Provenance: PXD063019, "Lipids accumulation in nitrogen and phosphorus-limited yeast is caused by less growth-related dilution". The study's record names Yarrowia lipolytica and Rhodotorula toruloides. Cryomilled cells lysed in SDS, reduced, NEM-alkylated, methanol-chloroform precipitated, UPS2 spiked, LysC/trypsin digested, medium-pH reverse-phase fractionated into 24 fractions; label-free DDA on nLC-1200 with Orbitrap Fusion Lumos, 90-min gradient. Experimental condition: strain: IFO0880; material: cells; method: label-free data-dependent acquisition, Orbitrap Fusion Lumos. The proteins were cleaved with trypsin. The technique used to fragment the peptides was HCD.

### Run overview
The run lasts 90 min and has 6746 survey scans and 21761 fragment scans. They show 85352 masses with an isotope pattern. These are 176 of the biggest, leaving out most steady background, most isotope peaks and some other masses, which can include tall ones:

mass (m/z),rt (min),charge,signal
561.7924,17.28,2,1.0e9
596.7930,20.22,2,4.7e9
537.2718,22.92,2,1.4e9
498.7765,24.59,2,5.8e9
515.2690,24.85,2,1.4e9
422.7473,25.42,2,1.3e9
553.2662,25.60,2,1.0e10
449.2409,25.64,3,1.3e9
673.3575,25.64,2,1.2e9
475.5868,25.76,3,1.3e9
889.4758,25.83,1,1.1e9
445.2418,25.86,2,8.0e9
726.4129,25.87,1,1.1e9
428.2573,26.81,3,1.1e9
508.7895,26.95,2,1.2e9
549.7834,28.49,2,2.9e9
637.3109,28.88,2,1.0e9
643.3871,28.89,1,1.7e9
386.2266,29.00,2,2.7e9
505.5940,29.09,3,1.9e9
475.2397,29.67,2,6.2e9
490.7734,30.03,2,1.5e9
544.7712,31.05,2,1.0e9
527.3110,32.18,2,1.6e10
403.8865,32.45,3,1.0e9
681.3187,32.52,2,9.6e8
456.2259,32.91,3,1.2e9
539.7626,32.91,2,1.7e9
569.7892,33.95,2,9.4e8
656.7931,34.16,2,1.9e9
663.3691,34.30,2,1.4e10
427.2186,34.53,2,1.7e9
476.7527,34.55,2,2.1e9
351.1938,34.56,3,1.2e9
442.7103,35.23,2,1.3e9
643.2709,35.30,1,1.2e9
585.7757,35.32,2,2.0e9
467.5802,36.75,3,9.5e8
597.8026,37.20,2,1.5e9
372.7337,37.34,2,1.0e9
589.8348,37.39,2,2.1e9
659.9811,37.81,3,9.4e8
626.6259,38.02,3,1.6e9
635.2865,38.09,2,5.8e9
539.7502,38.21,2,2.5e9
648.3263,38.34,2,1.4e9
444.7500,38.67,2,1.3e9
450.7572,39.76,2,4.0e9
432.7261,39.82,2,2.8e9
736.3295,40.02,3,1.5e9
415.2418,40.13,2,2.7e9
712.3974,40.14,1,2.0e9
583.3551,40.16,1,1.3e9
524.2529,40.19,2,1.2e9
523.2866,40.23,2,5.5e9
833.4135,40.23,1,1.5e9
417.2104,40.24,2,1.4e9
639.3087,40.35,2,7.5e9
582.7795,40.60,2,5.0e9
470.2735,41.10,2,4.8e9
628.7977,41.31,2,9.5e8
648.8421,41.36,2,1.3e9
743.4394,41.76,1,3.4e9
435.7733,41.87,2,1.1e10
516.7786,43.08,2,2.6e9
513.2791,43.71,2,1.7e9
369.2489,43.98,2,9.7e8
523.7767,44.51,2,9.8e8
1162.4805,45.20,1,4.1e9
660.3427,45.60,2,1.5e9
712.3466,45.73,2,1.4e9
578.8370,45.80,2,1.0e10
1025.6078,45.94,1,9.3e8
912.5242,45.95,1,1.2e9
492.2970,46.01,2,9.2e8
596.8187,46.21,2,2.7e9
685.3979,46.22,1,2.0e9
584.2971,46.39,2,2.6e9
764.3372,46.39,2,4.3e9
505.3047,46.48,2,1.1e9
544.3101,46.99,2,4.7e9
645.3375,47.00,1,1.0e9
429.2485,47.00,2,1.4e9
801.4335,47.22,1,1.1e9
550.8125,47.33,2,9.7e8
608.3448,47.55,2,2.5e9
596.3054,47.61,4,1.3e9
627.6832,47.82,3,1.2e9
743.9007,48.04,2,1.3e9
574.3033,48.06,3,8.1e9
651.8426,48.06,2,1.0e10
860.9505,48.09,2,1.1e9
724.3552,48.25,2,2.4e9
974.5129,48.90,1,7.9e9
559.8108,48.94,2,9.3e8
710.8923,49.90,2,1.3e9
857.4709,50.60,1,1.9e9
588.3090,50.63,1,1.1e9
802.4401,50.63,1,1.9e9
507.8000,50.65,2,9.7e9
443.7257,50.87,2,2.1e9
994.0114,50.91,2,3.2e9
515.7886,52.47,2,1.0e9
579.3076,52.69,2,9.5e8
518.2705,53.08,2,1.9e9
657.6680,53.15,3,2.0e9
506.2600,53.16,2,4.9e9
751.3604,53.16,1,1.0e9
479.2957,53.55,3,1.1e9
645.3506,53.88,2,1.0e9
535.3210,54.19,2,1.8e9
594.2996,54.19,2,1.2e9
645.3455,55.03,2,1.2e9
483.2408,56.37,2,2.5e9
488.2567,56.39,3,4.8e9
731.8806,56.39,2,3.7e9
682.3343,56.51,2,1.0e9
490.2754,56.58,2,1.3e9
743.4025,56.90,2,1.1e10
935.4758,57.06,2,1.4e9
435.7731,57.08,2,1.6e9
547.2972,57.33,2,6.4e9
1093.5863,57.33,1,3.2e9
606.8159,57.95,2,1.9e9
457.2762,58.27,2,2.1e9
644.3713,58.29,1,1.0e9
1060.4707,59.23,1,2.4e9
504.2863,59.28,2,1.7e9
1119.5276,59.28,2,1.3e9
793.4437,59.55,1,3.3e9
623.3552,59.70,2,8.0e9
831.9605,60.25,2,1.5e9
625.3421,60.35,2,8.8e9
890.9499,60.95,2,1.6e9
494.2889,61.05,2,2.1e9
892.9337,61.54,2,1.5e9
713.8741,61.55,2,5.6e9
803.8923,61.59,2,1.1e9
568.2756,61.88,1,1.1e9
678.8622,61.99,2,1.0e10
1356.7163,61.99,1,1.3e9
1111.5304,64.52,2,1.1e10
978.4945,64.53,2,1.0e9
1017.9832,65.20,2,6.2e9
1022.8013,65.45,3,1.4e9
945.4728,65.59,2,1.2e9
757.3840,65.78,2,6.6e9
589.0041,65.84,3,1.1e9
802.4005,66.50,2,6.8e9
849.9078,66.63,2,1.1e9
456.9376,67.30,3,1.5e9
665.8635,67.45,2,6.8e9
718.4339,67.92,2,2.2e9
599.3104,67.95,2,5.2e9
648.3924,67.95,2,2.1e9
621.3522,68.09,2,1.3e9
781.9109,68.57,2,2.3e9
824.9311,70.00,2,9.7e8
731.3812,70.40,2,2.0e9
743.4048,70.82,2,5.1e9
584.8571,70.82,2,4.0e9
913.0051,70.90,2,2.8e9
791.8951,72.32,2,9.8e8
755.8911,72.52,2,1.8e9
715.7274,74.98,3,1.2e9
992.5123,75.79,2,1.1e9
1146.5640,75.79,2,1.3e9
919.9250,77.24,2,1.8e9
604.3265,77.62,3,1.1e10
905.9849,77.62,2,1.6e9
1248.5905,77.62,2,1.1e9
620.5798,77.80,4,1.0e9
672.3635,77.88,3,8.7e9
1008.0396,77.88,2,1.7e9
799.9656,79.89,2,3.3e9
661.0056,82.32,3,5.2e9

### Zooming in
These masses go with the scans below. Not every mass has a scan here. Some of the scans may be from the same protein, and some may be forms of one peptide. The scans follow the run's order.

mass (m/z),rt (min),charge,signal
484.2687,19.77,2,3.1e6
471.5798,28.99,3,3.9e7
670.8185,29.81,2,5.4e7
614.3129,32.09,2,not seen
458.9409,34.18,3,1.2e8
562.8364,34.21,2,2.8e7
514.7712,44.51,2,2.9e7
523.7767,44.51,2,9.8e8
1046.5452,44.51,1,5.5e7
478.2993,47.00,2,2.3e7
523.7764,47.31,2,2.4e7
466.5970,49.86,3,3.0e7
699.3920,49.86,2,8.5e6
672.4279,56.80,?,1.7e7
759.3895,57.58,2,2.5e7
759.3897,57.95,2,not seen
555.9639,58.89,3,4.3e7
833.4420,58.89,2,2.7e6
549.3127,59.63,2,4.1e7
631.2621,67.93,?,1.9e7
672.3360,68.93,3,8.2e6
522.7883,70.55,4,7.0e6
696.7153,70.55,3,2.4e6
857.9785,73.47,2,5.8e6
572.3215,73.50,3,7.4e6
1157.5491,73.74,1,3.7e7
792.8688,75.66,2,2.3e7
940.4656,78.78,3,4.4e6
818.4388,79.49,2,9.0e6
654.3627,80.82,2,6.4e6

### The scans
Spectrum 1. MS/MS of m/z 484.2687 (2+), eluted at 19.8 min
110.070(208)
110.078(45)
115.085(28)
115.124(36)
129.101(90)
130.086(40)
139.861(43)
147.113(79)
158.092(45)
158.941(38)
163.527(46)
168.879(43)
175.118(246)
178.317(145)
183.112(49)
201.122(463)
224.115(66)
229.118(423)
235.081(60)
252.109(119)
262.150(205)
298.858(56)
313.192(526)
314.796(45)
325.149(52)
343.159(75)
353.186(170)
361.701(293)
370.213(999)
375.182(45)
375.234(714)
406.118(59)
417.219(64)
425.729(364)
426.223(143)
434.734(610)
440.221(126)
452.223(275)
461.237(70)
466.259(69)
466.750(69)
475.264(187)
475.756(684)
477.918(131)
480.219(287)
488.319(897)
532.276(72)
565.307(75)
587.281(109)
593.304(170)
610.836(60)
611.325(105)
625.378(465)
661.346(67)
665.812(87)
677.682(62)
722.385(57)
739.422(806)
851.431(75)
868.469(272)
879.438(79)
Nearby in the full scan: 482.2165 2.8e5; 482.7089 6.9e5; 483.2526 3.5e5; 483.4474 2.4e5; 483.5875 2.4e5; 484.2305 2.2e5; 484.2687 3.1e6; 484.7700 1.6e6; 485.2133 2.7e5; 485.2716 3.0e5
Peak annotations: y1 +R 175.12; y2 +S 262.15; y3 +I 375.23; y4 +I 488.32; y5 +H 625.38; y5++ 313.19; y6 +N 739.42; y6++ 370.21; y7 +E 868.47; y7++ 434.73; b2 +VE 229.12; b3 +N 343.16; b4 +H 480.22; b5 +I 593.30; y1-NH3 158.09; y6-NH3 722.39; y6-NH3++ 361.70; y7-NH3 851.43; y7-H2O++ 425.73; y7-NH3++ 426.22; b3-H2O 325.15; a2 201.12; a4 452.22; a5 565.31; precursor-H2O++ 475.26; precursor-NH3++ 475.76; int(NH-CO) 224.12; int(NH) 252.11; immonium H 110.07
Peptide: VENHIISR
Probability: 99%
Source protein: Dynein heavy chain, cytoplasmic (FGENESH: predicted gene_1.107, A0A0K3CAS4)

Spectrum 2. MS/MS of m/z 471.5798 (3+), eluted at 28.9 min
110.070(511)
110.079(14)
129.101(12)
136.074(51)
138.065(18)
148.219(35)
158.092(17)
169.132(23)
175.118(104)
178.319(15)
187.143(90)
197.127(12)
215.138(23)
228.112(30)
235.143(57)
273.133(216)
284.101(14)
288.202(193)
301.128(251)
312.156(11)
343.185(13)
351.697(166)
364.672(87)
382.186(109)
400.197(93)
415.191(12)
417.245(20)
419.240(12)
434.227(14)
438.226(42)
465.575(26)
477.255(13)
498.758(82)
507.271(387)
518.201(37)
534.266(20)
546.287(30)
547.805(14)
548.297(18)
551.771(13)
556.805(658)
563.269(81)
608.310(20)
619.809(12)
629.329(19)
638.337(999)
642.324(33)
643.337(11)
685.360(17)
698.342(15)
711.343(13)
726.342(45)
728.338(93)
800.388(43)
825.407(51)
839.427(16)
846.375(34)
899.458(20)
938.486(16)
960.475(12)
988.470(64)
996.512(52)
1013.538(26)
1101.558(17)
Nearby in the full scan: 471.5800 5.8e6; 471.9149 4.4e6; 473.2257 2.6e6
Peak annotations: y1 +R 175.12; y2 +L 288.20; y3 +E 417.25; y4 +E 546.29; y5++ +R 351.70; y8 +PVD 1013.54; y8++ 507.27; y9++ +V 556.81; y10++ +Y 638.34; b2 +HY 301.13; b3 +V 400.20; b6 +PVD 711.34; b7++ +R 434.23; b9++ +EE 563.27; b10++ +L 619.81; y1-NH3 158.09; y5-NH3 685.36; y5-NH3++ 343.19; y6-NH3 800.39; y7-NH3 899.46; y8-NH3 996.51; y9-H2O++ 547.81; y9-NH3++ 548.30; y10-H2O++ 629.33; b3-H2O 382.19; a2 273.13; precursor-H2O+++ 465.58; int(VP-CO) 169.13; int(VP) 197.13; int(PVD) 312.16; int(REE) 415.19; int(PVDREE) 726.34; immonium H 110.07; immonium Y 136.07
Peptide: HYVPVDREELR
Probability: 99%
Source protein: Dynein heavy chain, cytoplasmic (FGENESH: predicted gene_1.107, A0A0K3CAS4)

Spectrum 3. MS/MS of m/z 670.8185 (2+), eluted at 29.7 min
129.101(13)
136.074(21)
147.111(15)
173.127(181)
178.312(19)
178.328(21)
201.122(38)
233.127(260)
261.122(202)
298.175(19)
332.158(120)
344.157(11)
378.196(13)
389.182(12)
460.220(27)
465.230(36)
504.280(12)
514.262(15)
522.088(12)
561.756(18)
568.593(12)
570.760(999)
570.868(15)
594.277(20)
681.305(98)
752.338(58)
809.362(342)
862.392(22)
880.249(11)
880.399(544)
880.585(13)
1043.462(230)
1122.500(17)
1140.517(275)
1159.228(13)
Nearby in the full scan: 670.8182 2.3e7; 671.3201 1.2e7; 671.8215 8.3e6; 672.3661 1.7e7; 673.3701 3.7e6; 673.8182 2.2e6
Peak annotations: y1 +K 147.11; y4 +SGS 378.20; y5 +S 465.23; y6 +E 594.28; y7 +S 681.31; y8 +A 752.34; y9 +G 809.36; y10 +A 880.40; y11 +Y 1043.46; y12 +P 1140.52; y12++ 570.76; b2 +SL 201.12; b3 +P 298.18; y1-H2O 129.10; y10-H2O 862.39; y12-H2O 1122.50; y12-H2O++ 561.76; b5-H2O 514.26; a2 173.13; int(PY-CO) 233.13; int(PY) 261.12; int(PYA) 332.16; int(PYAG) 389.18; int(PYAGA) 460.22; immonium Y 136.07
Peptide: SLPYAGASESSGSK
Probability: 99%
Source protein: Dynein heavy chain, cytoplasmic (FGENESH: predicted gene_1.107, A0A0K3CAS4)

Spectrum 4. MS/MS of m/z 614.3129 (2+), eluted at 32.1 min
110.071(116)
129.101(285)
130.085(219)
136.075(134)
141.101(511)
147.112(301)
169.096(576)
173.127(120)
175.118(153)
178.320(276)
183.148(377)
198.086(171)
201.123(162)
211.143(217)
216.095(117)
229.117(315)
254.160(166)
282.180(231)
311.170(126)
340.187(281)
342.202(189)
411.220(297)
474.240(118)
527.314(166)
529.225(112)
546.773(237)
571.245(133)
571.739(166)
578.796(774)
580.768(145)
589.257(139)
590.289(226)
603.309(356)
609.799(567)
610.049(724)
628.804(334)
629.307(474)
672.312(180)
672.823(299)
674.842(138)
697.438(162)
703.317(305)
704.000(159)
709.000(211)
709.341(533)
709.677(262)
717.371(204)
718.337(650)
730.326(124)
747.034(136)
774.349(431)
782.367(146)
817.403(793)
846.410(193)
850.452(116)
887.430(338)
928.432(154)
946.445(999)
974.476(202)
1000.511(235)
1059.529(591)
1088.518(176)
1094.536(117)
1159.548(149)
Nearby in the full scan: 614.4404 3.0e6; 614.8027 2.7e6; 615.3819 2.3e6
Peak annotations: y1 +K 147.11; y7 603.31; y8 +N[Deamidated] 718.34; y9 +V 817.40; y10 +E 946.45; y11 +I 1059.53; y12++ +P 578.80; b2 +AP 169.10; b3 +I 282.18; b4 +E 411.22; y1-H2O 129.10; y1-NH3 130.09; y10-H2O 928.43; a2 141.10; int(PIE) 340.19; int(IEV) 342.20
Peptide: APIEVN[Deamidated]GGAAAEK
Probability: 99%
Source protein: Thioredoxin reductase (AAT19DRAFT_9688, A0A2T0A2V4)

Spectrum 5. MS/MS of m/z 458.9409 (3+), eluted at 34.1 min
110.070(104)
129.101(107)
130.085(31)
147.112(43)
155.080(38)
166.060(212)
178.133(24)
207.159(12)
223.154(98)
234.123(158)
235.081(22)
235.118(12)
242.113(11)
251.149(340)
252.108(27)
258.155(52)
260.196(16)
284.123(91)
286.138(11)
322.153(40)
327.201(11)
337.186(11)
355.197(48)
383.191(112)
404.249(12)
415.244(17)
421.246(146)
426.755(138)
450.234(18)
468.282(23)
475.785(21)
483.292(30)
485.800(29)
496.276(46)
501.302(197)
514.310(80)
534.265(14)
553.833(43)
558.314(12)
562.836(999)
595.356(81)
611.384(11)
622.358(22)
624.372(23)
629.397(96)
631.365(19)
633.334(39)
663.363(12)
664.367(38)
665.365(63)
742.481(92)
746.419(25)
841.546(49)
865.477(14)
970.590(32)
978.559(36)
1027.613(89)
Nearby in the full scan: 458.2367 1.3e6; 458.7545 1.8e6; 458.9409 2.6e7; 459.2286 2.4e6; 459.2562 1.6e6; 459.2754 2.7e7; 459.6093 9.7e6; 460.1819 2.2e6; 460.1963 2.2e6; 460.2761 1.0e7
Peak annotations: y1 +K 147.11; y2 +I 260.20; y4 +GS 404.25; y5 +P 501.30; y6 +K 629.40; y7 +I 742.48; y8 +V 841.55; y9 +E 970.59; y9++ 485.80; y10 +G 1027.61; y10++ 514.31; y11++ +P 562.84; y12++ +H 631.37; y12+++ 421.25; b2 +IH 251.15; b5 +PGE 534.27; b6 +V 633.33; b7 +I 746.42; b11++ 558.31; y1-H2O 129.10; y1-NH3 130.09; y5-H2O 483.29; y6-H2O 611.38; y11-H2O++ 553.83; y12-H2O++ 622.36; a2 223.15; int(PG) 155.08; int(HP) 235.12; int(PGS) 242.11; int(PGE) 284.12; int(GEV) 286.14; int(PGSI) 355.20; int(PGEV) 383.19; int(PGEVI) 496.28; int(PGEVIK) 624.37; immonium H 110.07
Peptide: IHPGEVIKPGSIK
Probability: 99%
Source protein: RHTO0S05e04764g1_1 (RHTO0S_05e04764g, A0A061ATQ8)

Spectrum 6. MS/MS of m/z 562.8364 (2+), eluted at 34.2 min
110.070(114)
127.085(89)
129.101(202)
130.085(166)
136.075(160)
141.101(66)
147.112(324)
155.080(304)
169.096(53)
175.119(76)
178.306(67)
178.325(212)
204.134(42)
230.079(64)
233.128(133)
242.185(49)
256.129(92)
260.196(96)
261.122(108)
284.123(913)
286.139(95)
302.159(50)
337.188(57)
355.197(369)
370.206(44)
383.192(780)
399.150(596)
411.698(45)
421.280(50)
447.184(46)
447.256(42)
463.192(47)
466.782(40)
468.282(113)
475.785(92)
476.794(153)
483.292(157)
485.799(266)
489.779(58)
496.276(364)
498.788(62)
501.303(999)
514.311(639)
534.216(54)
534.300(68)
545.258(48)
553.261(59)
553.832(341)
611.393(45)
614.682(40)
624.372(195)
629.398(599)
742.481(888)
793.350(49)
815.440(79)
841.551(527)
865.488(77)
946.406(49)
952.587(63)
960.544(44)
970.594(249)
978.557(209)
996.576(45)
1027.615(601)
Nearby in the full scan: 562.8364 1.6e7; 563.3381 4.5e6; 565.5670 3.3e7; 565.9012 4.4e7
Relative to scan 5, this peptide measures about 250.14 Da lighter. The two peak together, so the shorter may have broken off the longer in the ion source. The peaks in common include that scan's y5, y6, y7, y8, y9, y9++, y10 and y10++. Moved by the same mass: that scan's b5 to 284.12 (b3 here), b6 to 383.19 (b4 here), b7 to 496.28 (b5 here).
Peak annotations: y1 +K 147.11; y2 +I 260.20; y5 +PGS 501.30; y6 +K 629.40; y7 +I 742.48; y8 +V 841.55; y8++ 421.28; y9 +E 970.59; y9++ 485.80; y10 +G 1027.62; y10++ 514.31; b2 +PG 155.08; b3 +E 284.12; b4 +V 383.19; b5 +I 496.28; b6 +K 624.37; b10 978.56; b10++ 489.78; y1-H2O 129.10; y1-NH3 130.09; y2-H2O 242.19; y5-H2O 483.29; y6-H2O 611.39; y9-H2O 952.59; y9-H2O++ 476.79; b10-H2O 960.54; a2 127.09; a3 256.13; a4 355.20; a5 468.28; precursor-H2O++ 553.83; int(GEV) 286.14; int(KPGS) 370.21
Peptide: PGEVIKPGSIK
Probability: 99%
Source protein: RHTO0S05e04764g1_1 (RHTO0S_05e04764g, A0A061ATQ8)

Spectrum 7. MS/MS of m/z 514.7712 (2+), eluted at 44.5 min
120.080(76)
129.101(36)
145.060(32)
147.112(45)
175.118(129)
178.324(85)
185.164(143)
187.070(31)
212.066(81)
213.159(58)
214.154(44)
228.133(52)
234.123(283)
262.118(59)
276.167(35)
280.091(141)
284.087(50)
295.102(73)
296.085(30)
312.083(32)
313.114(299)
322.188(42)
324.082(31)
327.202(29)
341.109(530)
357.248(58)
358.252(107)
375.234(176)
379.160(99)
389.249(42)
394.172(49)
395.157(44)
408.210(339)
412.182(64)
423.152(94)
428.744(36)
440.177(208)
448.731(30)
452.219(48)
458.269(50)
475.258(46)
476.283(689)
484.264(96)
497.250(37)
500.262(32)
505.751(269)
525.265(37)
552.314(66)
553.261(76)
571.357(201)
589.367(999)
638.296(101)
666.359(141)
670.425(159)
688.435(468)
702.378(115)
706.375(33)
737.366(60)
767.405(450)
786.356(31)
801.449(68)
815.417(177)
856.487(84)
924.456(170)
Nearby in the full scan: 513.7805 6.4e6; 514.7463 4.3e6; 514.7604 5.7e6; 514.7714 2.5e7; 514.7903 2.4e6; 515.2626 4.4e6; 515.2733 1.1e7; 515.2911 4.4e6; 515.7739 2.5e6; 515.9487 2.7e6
Peak annotations: y1 +R 175.12; y3 +SL 375.23; y4 +T 476.28; y5 +L 589.37; y6 +V 688.44; y8 +GE[Dehydrated] 856.49; y8++ 428.74; b4 341.11; b5 +V 440.18; b6 +L 553.26; y4-H2O 458.27; y5-H2O 571.36; y6-H2O 670.43; b3-H2O 212.07; a2 145.06; a4 313.11; a5 412.18; a6 525.27; int(VL-CO) 185.16; int(VL) 213.16; int(DGE[Dehydrated]) 284.09
Peptide: GDGE[Dehydrated]VLTSLR
Probability: 60%
Not ruled out: GD[Dehydrated]GEVLTSLR, 25%
These differ only in where the modification sits.
Source protein: Thioredoxin reductase (AAT19DRAFT_9688, A0A2T0A2V4)

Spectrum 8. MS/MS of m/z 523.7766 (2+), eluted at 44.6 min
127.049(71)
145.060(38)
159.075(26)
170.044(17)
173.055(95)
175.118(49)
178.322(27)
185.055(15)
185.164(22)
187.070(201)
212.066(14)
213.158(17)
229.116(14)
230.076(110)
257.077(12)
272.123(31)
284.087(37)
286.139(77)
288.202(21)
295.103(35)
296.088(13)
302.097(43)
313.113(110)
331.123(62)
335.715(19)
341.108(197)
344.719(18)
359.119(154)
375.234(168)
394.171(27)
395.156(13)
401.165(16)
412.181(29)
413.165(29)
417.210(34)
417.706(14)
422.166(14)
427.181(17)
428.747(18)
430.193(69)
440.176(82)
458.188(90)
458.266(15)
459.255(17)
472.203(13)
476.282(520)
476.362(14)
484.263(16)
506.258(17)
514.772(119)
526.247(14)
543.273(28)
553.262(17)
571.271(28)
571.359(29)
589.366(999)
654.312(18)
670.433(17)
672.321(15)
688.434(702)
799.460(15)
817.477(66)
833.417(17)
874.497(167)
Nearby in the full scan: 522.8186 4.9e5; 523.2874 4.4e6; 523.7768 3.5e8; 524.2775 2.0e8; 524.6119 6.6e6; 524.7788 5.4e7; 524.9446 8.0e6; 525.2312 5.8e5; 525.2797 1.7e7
Peak annotations: y1 +R 175.12; y2 +L 288.20; y3 +S 375.23; y4 +T 476.28; y5 +L 589.37; y6 +V 688.43; y6++ 344.72; y7 +E 817.48; y8 +G 874.50; b2 +GD 173.06; b3 +G 230.08; b4 +E 359.12; b5 +V 458.19; b6 +L 571.27; b7 +T 672.32; y4-H2O 458.27; y4-NH3 459.26; y5-H2O 571.36; y6-H2O++ 335.72; y7-H2O 799.46; y8-H2O++ 428.75; b3-H2O 212.07; b4-H2O 341.11; b5-H2O 440.18; b6-H2O 553.26; b7-H2O 654.31; a2 145.06; a4 331.12; a5 430.19; a6 543.27; precursor-H2O++ 514.77; int(GE-CO) 159.08; int(VL-CO) 185.16; int(GE) 187.07; int(VL) 213.16; int(EV) 229.12; int(DGE-H2O) 284.09; int(GEV) 286.14; int(DGE) 302.10; int(DGEV) 401.17
Peptide: GDGEVLTSLR
Probability: 99%
Source protein: Thioredoxin reductase (AAT19DRAFT_9688, A0A2T0A2V4)

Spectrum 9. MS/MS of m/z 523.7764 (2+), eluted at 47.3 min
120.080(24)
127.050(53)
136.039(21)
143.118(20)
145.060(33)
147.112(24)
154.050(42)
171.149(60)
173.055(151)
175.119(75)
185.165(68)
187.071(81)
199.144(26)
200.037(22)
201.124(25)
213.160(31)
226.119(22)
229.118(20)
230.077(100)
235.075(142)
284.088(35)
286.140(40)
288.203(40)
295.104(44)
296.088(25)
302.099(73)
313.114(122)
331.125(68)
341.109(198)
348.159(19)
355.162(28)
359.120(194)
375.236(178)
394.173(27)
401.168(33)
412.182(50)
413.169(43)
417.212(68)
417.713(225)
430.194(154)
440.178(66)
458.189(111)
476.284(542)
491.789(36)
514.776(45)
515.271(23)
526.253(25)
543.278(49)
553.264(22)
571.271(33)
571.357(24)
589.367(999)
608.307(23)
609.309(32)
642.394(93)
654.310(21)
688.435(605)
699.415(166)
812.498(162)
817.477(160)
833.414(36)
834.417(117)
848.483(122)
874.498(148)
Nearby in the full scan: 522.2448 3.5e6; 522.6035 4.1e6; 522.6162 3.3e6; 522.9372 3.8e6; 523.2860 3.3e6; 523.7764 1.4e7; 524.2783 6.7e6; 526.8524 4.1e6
The same precursor as scan 8, but 3 min later. Shared peaks include that scan's y1, y2, y3, y4, y5, y6, y7 and y8.
Peak annotations: y1 +R 175.12; y2 +L 288.20; y3 +S 375.24; y4 +T 476.28; y5 +L 589.37; y6 +V 688.44; y7 +E 817.48; y8 +G 874.50; b2 +GD 173.06; b3 +G 230.08; b4 +E 359.12; b5 +V 458.19; b6 +L 571.27; y5-H2O 571.36; b4-H2O 341.11; b5-H2O 440.18; b6-H2O 553.26; b7-H2O 654.31; a2 145.06; a4 331.13; a5 430.19; a6 543.28; precursor-H2O++ 514.78; int(VL-CO) 185.17; int(GE) 187.07; int(SL) 201.12; int(VL) 213.16; int(EV) 229.12; int(DGE-H2O) 284.09; int(GEV) 286.14; int(DGE) 302.10; int(DGEV) 401.17
Peptide: GDGEVLTSLR
Probability: 99%
Source protein: Thioredoxin reductase (AAT19DRAFT_9688, A0A2T0A2V4)

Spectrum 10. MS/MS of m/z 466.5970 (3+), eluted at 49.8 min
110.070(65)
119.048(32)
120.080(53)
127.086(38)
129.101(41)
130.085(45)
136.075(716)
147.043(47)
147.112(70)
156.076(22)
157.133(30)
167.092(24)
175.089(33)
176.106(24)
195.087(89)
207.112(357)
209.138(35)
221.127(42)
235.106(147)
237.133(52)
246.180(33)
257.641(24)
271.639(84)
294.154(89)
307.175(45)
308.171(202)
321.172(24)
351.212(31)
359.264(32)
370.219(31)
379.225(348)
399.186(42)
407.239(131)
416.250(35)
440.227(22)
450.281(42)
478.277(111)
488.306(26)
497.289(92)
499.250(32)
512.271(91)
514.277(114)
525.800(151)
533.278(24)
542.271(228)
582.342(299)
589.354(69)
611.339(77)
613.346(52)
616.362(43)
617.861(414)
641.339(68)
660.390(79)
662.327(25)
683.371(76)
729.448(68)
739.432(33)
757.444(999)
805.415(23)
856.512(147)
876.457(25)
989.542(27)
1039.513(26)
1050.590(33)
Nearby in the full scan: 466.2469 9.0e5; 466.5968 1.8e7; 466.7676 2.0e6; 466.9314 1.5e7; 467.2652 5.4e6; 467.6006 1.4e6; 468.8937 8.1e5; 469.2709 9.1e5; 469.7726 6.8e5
Peak annotations: y1 +K 147.11; y2 +V 246.18; y3 +L 359.26; y4 +E 488.31; y5 +T 589.35; y6 +A 660.39; y7 +P 757.44; y7++ 379.23; y8 +V 856.51; y9++ +H 497.29; y10 +G 1050.59; y10++ 525.80; y11++ +I 582.34; y12++ +A 617.86; b2 +YA 235.11; b5 +IGH 542.27; b5++ 271.64; b6 +V 641.34; b6++ 321.17; b10 1039.51; y1-H2O 129.10; y1-NH3 130.09; y7-H2O 739.43; y7-H2O++ 370.22; a2 207.11; a5 514.28; a6 613.35; int(GH-CO) 167.09; int(GH) 195.09; int(HV-CO) 209.14; int(HV) 237.13; int(GHV) 294.15; int(IGH) 308.17; int(PATE) 399.19; int(IGHV) 407.24; int(PATEL) 512.27; int(PATELV) 611.34; immonium H 110.07; immonium Y 136.08
Peptide: YAIGHVPATELVK
Probability: 99%
Source protein: Thioredoxin reductase (AAT19DRAFT_9688, A0A2T0A2V4)

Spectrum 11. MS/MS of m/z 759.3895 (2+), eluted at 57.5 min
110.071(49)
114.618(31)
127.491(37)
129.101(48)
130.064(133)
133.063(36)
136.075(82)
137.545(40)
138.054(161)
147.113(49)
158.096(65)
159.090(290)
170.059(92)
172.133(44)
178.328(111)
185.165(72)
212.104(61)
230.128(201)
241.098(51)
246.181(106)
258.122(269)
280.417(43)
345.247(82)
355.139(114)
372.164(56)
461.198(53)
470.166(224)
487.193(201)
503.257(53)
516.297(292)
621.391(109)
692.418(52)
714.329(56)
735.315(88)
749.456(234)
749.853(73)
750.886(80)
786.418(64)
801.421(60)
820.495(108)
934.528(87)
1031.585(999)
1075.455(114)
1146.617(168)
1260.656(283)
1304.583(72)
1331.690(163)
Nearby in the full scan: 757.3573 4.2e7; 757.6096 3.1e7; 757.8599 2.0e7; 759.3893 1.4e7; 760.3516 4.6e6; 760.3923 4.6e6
Peak annotations: y1 +K 147.11; y2 +V 246.18; y3 +V 345.25; y5 +LY 621.39; y7 +GA 749.46; y8 +A 820.50; y9 +N 934.53; y10 +P 1031.59; y10++ 516.30; y11 +D 1146.62; y12 +N 1260.66; y13 +A 1331.69; b2 +WA 258.12; b3 +N 372.16; b4 +D 487.19; y1-H2O 129.10; b3-NH3 355.14; b4-NH3 470.17; a2 230.13; precursor-NH3++ 750.89; int(PN) 212.10; immonium Y 136.08; immonium W 159.09
Peptide: WANDPNAGALYVVK
Probability: 99%
Source protein: Dynein heavy chain, cytoplasmic (FGENESH: predicted gene_1.107, A0A0K3CAS4)

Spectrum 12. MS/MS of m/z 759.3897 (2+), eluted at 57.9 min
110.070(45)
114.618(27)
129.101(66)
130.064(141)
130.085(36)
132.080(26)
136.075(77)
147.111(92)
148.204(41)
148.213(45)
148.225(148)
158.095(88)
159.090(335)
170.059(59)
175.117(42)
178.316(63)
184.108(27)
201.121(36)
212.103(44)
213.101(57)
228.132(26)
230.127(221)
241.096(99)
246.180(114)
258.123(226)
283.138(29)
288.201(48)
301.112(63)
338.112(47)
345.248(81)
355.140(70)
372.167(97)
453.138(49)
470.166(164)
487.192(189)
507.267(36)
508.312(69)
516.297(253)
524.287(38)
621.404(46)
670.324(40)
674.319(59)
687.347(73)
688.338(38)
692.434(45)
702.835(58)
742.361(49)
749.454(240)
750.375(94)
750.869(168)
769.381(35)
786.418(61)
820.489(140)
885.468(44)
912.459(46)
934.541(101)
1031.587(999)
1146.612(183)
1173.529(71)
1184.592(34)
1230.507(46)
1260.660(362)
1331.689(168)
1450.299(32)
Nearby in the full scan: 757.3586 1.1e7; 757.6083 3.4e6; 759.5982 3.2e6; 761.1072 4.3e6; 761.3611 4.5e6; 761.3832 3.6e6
The same precursor as scan 11 and at about the same time. Recurring here: scan 11's y7, y8, y9, y10, y10++, y11, y12 and y13.
Peak annotations: y1 +K 147.11; y2 +V 246.18; y3 +V 345.25; y4 +Y 508.31; y5 +L 621.40; y6 +A 692.43; y7 +G 749.45; y8 +A 820.49; y9 +N 934.54; y10 +P 1031.59; y10++ 516.30; y11 +D 1146.61; y12 +N 1260.66; y13 +A 1331.69; b2 +WA 258.12; b3 +N 372.17; b4 +D 487.19; b11 1173.53; y1-H2O 129.10; y1-NH3 130.09; b3-NH3 355.14; b4-NH3 470.17; a2 230.13; precursor-H2O++ 750.38; precursor-NH3++ 750.87; int(PN-CO) 184.11; int(PN) 212.10; int(PNA) 283.14; int(AND) 301.11; immonium Y 136.08; immonium W 159.09
Peptide: WANDPNAGALYVVK
Probability: 99%
Source protein: Dynein heavy chain, cytoplasmic (FGENESH: predicted gene_1.107, A0A0K3CAS4)

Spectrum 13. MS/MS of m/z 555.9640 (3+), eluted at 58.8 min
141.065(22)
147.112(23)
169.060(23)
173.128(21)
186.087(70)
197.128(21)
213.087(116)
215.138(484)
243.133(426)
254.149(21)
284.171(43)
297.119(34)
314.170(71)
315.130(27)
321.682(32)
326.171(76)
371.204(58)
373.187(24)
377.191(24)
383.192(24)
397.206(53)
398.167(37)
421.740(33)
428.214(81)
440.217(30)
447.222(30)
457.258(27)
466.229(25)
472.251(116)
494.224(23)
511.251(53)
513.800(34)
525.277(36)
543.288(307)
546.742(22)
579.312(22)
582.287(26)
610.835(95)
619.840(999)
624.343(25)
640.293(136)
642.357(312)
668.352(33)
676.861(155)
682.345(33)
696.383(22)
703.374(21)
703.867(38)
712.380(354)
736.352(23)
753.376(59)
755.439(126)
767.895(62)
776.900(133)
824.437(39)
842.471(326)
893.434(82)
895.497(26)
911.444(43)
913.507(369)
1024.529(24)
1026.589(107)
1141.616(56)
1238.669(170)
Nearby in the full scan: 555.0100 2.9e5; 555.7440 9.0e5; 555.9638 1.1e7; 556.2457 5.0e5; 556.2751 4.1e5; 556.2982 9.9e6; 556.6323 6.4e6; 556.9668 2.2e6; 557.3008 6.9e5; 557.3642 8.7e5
Peak annotations: y1 +K 147.11; y2 +H 284.17; y3 +S 371.20; y4 +T 472.25; y5 +A 543.29; y6 +V 642.36; y6++ 321.68; y7 +L 755.44; y8 +S 842.47; y8++ 421.74; y9 +A 913.51; y9++ 457.26; y10 +I 1026.59; y10++ 513.80; y11 +D 1141.62; y12 +P 1238.67; y12++ 619.84; y13++ +N 676.86; y14++ +A 712.38; y15++ +E 776.90; b2 +LE 243.13; b3 +A 314.17; b4 +N 428.21; b6 +PD 640.29; b7 +I 753.38; b9 +AS 911.44; b10 +L 1024.53; y6-H2O 624.34; y9-H2O 895.50; y12-H2O++ 610.84; y13-NH3++ 668.35; y14-H2O++ 703.37; y14-NH3++ 703.87; y15-H2O++ 767.90; b7-NH3 736.35; b9-H2O 893.43; a2 215.14; int(AN) 186.09; int(PD) 213.09; int(EAN-H2O) 297.12; int(EAN) 315.13; int(PDI) 326.17; int(PDIA) 397.21; int(ANPD) 398.17; int(NPDI) 440.22
Peptide: LEANPDIASLVATSHK
Probability: 99%
Source protein: Dynein heavy chain, cytoplasmic (FGENESH: predicted gene_1.107, A0A0K3CAS4)

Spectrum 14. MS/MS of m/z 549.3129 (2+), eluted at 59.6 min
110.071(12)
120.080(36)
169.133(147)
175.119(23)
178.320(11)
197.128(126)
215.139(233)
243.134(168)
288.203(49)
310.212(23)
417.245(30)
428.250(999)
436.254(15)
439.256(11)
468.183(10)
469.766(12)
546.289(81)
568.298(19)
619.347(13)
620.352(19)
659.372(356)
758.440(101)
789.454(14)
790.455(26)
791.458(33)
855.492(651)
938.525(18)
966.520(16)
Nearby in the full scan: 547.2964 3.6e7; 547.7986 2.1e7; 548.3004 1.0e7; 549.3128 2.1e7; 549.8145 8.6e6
Peak annotations: y1 +R 175.12; y2 +I 288.20; y3 +E 417.25; y4 +E 546.29; y5 +L 659.37; y6 +V 758.44; y7 +P 855.49; y7++ 428.25; b2 +LE 243.13; b4 +PV 439.26; y8-H2O 966.52; a2 215.14; int(PV-CO) 169.13; int(PV) 197.13; int(PVL) 310.21; int(PVLEE) 568.30
Peptide: LEPVLEEIR
Probability: 99%
Source protein: Dynein heavy chain, cytoplasmic (FGENESH: predicted gene_1.107, A0A0K3CAS4)

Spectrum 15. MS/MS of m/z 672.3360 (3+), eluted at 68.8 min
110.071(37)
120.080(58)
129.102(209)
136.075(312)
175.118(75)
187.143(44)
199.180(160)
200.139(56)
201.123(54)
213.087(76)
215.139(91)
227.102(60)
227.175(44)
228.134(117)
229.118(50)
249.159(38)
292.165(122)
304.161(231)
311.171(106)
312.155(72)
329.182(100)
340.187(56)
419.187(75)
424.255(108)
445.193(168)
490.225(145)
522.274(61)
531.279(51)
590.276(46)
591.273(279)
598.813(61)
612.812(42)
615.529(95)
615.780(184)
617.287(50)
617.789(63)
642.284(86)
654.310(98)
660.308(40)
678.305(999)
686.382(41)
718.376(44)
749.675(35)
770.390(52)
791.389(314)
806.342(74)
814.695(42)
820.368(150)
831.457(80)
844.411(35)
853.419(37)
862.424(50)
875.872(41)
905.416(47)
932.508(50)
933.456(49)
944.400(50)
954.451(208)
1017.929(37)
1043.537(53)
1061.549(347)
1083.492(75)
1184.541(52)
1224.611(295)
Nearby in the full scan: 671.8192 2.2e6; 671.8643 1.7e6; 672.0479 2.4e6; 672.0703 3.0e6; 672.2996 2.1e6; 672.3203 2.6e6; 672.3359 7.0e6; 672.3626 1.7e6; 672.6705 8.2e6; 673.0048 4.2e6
Peak annotations: y1 +R 175.12; y2 +E 304.16; y3 +D 419.19; y4 +A 490.23; y5 +T 591.27; y6 +S 678.31; y7 +L 791.39; y8 +Y 954.45; y9 +E 1083.49; y10 +T 1184.54; y15++ 862.42; b2 +YK 292.17; b6 718.38; b7 +L 831.46; b8 +T 932.51; b9 +E 1061.55; b9++ 531.28; b10 +Y 1224.61; b10++ 612.81; y15-H2O++ 853.42; b9-H2O 1043.54; b9-H2O++ 522.27; int(LT-CO) 187.14; int(LS) 201.12; int(LT) 215.14; int(PE) 227.10; int(PEL) 340.19; immonium Y 136.08
Peptide: YKPELSLTEYLSTADER
Probability: 98%
Source protein: Dynein heavy chain, cytoplasmic (FGENESH: predicted gene_1.107, A0A0K3CAS4)

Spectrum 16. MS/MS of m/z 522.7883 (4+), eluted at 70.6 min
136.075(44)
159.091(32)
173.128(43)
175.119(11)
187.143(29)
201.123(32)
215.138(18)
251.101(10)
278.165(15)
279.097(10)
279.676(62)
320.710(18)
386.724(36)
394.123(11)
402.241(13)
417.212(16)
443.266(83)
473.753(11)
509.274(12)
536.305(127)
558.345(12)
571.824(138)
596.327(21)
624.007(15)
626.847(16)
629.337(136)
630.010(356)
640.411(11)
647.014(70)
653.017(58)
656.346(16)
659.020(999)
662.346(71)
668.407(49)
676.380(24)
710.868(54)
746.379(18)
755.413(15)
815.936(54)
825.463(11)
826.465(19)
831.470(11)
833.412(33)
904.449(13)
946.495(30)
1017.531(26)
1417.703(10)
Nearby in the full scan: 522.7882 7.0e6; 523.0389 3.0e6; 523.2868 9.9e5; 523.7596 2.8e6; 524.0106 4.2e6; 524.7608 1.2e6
Peak annotations: y1 +R 175.12; y4 +INR 558.35; y4++ 279.68; y6++ +VD 386.72; y7++ +L 443.27; y8++ +W 536.31; y9++ +A 571.82; y10++ +D 629.34; y11++ +Y 710.87; y13++ +PI 815.94; y14+++ +R 596.33; y15+++ +T 630.01; y16+++ +S 659.02; b2 +LS 201.12; b5++ +TRP 278.17; b6 +I 668.41; b7 +Y 831.47; b8 +D 946.50; b8++ 473.75; b9 +A 1017.53; b9++ 509.27; y5-NH3 656.35; y6-NH3 755.41; a2 173.13; a6 640.41; int(YD-CO) 251.10; int(YD) 279.10; immonium Y 136.08; immonium W 159.09
Peptide: LSTRPIYDAWLVDINRR
Probability: 99%
Source protein: Dynein heavy chain, cytoplasmic (FGENESH: predicted gene_1.107, A0A0K3CAS4)

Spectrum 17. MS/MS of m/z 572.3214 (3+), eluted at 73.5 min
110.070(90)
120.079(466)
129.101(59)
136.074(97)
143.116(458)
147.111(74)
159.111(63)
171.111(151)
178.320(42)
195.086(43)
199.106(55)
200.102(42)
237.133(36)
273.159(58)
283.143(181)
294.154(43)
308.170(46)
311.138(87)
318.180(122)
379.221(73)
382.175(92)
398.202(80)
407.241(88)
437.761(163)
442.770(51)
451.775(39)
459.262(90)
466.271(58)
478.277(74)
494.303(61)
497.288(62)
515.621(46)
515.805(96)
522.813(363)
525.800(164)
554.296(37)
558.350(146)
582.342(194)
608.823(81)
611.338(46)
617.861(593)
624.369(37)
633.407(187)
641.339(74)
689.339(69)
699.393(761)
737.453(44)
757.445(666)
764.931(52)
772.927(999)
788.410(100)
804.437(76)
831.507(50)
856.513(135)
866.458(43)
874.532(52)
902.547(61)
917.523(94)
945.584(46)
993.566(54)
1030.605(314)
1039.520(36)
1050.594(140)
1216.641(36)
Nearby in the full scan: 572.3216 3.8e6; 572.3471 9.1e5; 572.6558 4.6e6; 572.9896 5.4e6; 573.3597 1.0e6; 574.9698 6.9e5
Compared with scan 10, this peptide measures about 317.17 Da heavier. Shared peaks include that scan's y7, y7++, y8, y9++, y10, y10++, y11++ and y12++.
Peak annotations: y1 +K 147.11; y7 757.45; y7++ 379.22; y8 +V 856.51; y9 +H 993.57; y9++ 497.29; y10 +G 1050.59; y10++ 525.80; y11++ +I 582.34; y12++ +A 617.86; y13++ +Y 699.39; y14++ +F 772.93; y14+++ 515.62; b2 +GL 171.11; b3 +F 318.18; y1-H2O 129.10; a2 143.12; int(GH) 195.09; int(HV) 237.13; int(FY-CO) 283.14; int(GHV) 294.15; int(IGH) 308.17; int(FY) 311.14; int(FYA) 382.18; int(IGHV) 407.24; int(PATELV) 611.34; immonium H 110.07; immonium F 120.08; immonium Y 136.07
Peptide: GLFYAIGHVPATELVK
Probability: 99%
Source protein: Thioredoxin reductase (AAT19DRAFT_9688, A0A2T0A2V4)

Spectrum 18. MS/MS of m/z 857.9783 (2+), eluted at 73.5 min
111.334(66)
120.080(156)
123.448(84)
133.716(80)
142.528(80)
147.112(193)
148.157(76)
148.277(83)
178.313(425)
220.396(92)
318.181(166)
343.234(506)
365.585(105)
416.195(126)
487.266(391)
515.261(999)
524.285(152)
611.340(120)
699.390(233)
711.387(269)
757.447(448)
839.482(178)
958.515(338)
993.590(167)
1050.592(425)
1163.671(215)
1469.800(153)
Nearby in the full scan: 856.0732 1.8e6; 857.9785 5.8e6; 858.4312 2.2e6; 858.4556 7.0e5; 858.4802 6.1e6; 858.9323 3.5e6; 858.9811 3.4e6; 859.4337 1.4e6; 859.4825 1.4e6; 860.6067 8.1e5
The same neutral mass as scan 17, at another charge and at about the same time. Recurring here: that scan's b3, y1, y7, y10 and y13++.
Peak annotations: y1 +K 147.11; y7 757.45; y9 +HV 993.59; y10 +G 1050.59; y11 +I 1163.67; y13++ +YA 699.39; b3 +GLF 318.18; b9 958.52; b14 1469.80; y8-NH3 839.48; int(PATELV) 611.34; immonium F 120.08
Peptide: GLFYAIGHVPATELVK
Probability: 90%
Source protein: Thioredoxin reductase (AAT19DRAFT_9688, A0A2T0A2V4)

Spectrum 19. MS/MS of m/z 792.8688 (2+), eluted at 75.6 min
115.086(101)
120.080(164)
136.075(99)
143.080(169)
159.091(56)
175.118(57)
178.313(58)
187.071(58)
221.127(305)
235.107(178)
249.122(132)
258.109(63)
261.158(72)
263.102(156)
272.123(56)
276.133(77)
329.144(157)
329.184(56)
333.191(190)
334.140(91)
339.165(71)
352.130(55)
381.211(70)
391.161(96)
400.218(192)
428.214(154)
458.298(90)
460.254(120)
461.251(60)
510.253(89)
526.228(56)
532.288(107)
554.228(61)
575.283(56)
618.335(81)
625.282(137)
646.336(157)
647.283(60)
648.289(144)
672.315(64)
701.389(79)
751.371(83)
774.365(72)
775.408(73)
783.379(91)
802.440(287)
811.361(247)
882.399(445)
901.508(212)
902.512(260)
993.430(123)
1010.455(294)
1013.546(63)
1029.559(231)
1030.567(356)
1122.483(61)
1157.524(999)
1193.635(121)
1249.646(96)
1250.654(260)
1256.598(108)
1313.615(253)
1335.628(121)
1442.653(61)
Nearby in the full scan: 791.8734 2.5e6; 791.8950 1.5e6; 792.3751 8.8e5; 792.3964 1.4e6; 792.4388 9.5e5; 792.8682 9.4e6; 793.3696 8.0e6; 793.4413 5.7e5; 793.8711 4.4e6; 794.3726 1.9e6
Peak annotations: y3 +SFK 381.21; y4 +E 510.25; y5 +D 625.28; y6 +W 811.36; y7 +A 882.40; y8 +Q 1010.46; y9 +F 1157.52; y10 +V 1256.60; y11 +G 1313.62; y12 +E 1442.65; b2 +AA 143.08; b3 +E 272.12; b4 +G 329.14; b5 +V 428.21; b6 +F 575.28; y8-NH3 993.43; a2 115.09; a5 400.22; int(EG) 187.07; int(SF) 235.11; int(AEG) 258.11; int(FQ) 276.13; immonium F 120.08; immonium W 159.09
Peptide: AAEGVFQAWDESFK
Probability: 99%
Source protein: Dynein heavy chain, cytoplasmic (FGENESH: predicted gene_1.107, A0A0K3CAS4)
Likely co-fragmented peptide: DFAGYQVTNDLLAR [z=2] - y1 175.12; b2 263.10; b3 334.14; b4 391.16; y6 701.39; y7 802.44; y8 901.51; y11 1249.65

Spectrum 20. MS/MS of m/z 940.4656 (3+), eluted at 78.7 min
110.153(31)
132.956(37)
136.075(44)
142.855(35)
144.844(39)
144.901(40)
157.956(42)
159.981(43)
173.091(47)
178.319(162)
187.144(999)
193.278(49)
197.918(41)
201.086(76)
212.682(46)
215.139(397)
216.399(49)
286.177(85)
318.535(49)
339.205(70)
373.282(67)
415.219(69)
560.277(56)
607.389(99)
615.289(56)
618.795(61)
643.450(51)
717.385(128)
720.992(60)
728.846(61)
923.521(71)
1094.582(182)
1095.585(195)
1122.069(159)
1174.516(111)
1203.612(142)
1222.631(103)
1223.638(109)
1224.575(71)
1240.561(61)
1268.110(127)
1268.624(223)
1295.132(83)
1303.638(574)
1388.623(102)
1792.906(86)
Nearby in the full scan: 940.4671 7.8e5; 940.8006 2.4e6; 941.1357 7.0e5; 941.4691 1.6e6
Peak annotations: y3 +ILK 373.28; y3++ 187.14; y10 1094.58; y11 +Q 1222.63; b2 +TI 215.14; b3 +A 286.18; b4 +E 415.22; b11 1240.56; b5-H2O 560.28; int(PLQ) 339.21; immonium Y 136.08; y10 iso1 1095.59; y11 iso1 1223.64
Peptide: TIAEYNAQHPDFPLQGDSVEAYILK
Probability: 90%
Source protein: Dynein heavy chain, cytoplasmic (FGENESH: predicted gene_1.107, A0A0K3CAS4)

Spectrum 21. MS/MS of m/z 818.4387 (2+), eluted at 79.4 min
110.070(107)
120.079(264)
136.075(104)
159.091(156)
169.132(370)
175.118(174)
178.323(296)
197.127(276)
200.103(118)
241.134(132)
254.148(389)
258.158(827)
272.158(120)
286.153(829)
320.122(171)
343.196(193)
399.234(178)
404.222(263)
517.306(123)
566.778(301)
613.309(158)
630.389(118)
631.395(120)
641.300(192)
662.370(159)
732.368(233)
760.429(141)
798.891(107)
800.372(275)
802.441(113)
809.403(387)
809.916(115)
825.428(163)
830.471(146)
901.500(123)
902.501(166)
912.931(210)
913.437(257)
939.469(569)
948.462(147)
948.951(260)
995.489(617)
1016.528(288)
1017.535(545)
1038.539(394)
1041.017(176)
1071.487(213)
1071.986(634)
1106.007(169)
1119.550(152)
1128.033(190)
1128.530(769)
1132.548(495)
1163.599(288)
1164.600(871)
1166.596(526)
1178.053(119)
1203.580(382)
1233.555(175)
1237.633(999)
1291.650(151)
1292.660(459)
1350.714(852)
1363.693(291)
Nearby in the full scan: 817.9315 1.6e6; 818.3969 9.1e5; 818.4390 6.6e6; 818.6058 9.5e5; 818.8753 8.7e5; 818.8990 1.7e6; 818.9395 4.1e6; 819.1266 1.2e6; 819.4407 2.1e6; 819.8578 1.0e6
Peak annotations: y6 662.37; y7 +Y 825.43; y8 +N 939.47; y9 +V 1038.54; y10 +Q 1166.60; y11 +A 1237.63; y12 +I 1350.71; b2 +WV 286.15; b3 +I 399.23; a2 258.16; precursor-NH3++ 809.92; immonium Y 136.08; immonium W 159.09
Peptide: WVIAQVNYSSILDK
Probability: 99%
Source protein: Dynein heavy chain, cytoplasmic (FGENESH: predicted gene_1.107, A0A0K3CAS4)
Likely co-fragmented peptide: ATVAQFDAAELITQR [z=2] - y1 175.12; b3 272.16; b4 343.20; y3 404.22; y4 517.31; y5 630.39; y7 830.47; y8 901.50; y9 1016.53; y10 1163.60; y11 1291.65

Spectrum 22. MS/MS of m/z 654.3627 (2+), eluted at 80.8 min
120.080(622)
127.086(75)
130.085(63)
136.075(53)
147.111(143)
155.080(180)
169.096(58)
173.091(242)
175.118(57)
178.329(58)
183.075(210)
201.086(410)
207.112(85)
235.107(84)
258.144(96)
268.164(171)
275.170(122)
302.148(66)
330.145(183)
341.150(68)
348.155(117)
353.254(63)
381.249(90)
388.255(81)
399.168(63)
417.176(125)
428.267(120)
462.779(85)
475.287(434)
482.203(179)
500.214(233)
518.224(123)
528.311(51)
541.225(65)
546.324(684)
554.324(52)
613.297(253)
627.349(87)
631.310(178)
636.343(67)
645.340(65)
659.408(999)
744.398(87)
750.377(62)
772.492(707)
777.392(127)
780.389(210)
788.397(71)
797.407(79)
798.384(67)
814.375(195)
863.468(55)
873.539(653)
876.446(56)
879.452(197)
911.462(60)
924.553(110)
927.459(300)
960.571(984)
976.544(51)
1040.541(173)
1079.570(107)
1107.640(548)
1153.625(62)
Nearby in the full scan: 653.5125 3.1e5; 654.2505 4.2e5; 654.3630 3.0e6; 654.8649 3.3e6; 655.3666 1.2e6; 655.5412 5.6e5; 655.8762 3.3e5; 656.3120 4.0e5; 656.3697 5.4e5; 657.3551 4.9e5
Peak annotations: y1 +K 147.11; y2 +Q 275.17; y3 +L 388.26; y4 +S 475.29; y5 +A 546.32; y6 +L 659.41; y7 +L 772.49; y8 +T 873.54; y9 +S 960.57; y10 +F 1107.64; y10++ 554.32; b2 +EA 201.09; b3 +F 348.16; y1-NH3 130.09; y2-NH3 258.14; y5-H2O 528.31; y8-H2O++ 428.27; b2-H2O 183.08; b3-H2O 330.15; b4-H2O 417.18; b5-H2O 518.22; b6-H2O 631.31; b7-H2O 744.40; a2 173.09; int(FS-CO) 207.11; int(FS) 235.11; immonium F 120.08
Peptide: EAFSTLLASLQK
Probability: 99%
Source protein: Dynein heavy chain, cytoplasmic (FGENESH: predicted gene_1.107, A0A0K3CAS4)
Likely co-fragmented peptide: GPLLLEM[Oxidation]VTYR [z=2] - b2 155.08; y1 175.12; b3 268.16; b4 381.25; y6 814.38; y7 927.46; y8 1040.54; y9 1153.63

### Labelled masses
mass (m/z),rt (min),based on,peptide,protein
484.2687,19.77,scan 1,VENHIISR,"Dynein heavy chain, cytoplasmic (A0A0K3CAS4)"
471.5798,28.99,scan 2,HYVPVDREELR,"Dynein heavy chain, cytoplasmic (A0A0K3CAS4)"
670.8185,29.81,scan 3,SLPYAGASESSGSK,"Dynein heavy chain, cytoplasmic (A0A0K3CAS4)"
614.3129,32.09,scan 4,APIEVN[Deamidated]GGAAAEK,Thioredoxin reductase (A0A2T0A2V4)
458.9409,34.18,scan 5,IHPGEVIKPGSIK,RHTO0S05e04764g1_1 (A0A061ATQ8)
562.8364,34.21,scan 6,PGEVIKPGSIK,RHTO0S05e04764g1_1 (A0A061ATQ8)
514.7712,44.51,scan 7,GDGE[Dehydrated]VLTSLR (site uncertain),Thioredoxin reductase (A0A2T0A2V4)
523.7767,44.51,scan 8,GDGEVLTSLR,Thioredoxin reductase (A0A2T0A2V4)
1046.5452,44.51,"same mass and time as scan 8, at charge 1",GDGEVLTSLR,Thioredoxin reductase (A0A2T0A2V4)
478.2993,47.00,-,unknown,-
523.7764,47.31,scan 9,GDGEVLTSLR,Thioredoxin reductase (A0A2T0A2V4)
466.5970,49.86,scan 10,YAIGHVPATELVK,Thioredoxin reductase (A0A2T0A2V4)
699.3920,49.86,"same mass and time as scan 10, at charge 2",YAIGHVPATELVK,Thioredoxin reductase (A0A2T0A2V4)
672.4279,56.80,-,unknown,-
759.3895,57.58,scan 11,WANDPNAGALYVVK,"Dynein heavy chain, cytoplasmic (A0A0K3CAS4)"
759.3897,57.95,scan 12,WANDPNAGALYVVK,"Dynein heavy chain, cytoplasmic (A0A0K3CAS4)"
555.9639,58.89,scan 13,LEANPDIASLVATSHK,"Dynein heavy chain, cytoplasmic (A0A0K3CAS4)"
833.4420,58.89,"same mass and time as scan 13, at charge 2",LEANPDIASLVATSHK,"Dynein heavy chain, cytoplasmic (A0A0K3CAS4)"
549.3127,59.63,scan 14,LEPVLEEIR,"Dynein heavy chain, cytoplasmic (A0A0K3CAS4)"
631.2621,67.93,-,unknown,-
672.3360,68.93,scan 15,YKPELSLTEYLSTADER,"Dynein heavy chain, cytoplasmic (A0A0K3CAS4)"
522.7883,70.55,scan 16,LSTRPIYDAWLVDINRR,"Dynein heavy chain, cytoplasmic (A0A0K3CAS4)"
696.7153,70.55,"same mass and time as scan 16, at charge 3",LSTRPIYDAWLVDINRR,"Dynein heavy chain, cytoplasmic (A0A0K3CAS4)"
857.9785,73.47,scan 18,GLFYAIGHVPATELVK,Thioredoxin reductase (A0A2T0A2V4)
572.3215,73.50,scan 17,GLFYAIGHVPATELVK,Thioredoxin reductase (A0A2T0A2V4)
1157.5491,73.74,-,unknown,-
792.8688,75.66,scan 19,AAEGVFQAWDESFK,"Dynein heavy chain, cytoplasmic (A0A0K3CAS4)"
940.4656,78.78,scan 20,TIAEYNAQHPDFPLQGDSVEAYILK,"Dynein heavy chain, cytoplasmic (A0A0K3CAS4)"
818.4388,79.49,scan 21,WVIAQVNYSSILDK,"Dynein heavy chain, cytoplasmic (A0A0K3CAS4)"
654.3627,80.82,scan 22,EAFSTLLASLQK,"Dynein heavy chain, cytoplasmic (A0A0K3CAS4)"

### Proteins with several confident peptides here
- Scans 1, 2, 3, 11, 12, 13, 14, 15, 16, 19, 20, 21 and 22: 12 peptides of Dynein heavy chain, cytoplasmic (FGENESH: predicted gene_1.107, A0A0K3CAS4). These scans cover residues 68-81, 448-461, 593-600, 726-742, 825-840, 865-878, 922-933, 1369-1377, 2492-2516, 2906-2916, 3416-3429 and 3564-3580 of its 4364 residues.
- Scans 4, 7, 8, 9, 10, 17 and 18: 4 peptides of Thioredoxin reductase (AAT19DRAFT_9688, A0A2T0A2V4). These scans cover residues 72-84, 303-312 and 328-343 of its 407 residues.
- Scans 5 and 6: 2 peptides of RHTO0S05e04764g1_1 (RHTO0S_05e04764g, A0A061ATQ8). These scans cover residues 296-308 of its 410 residues.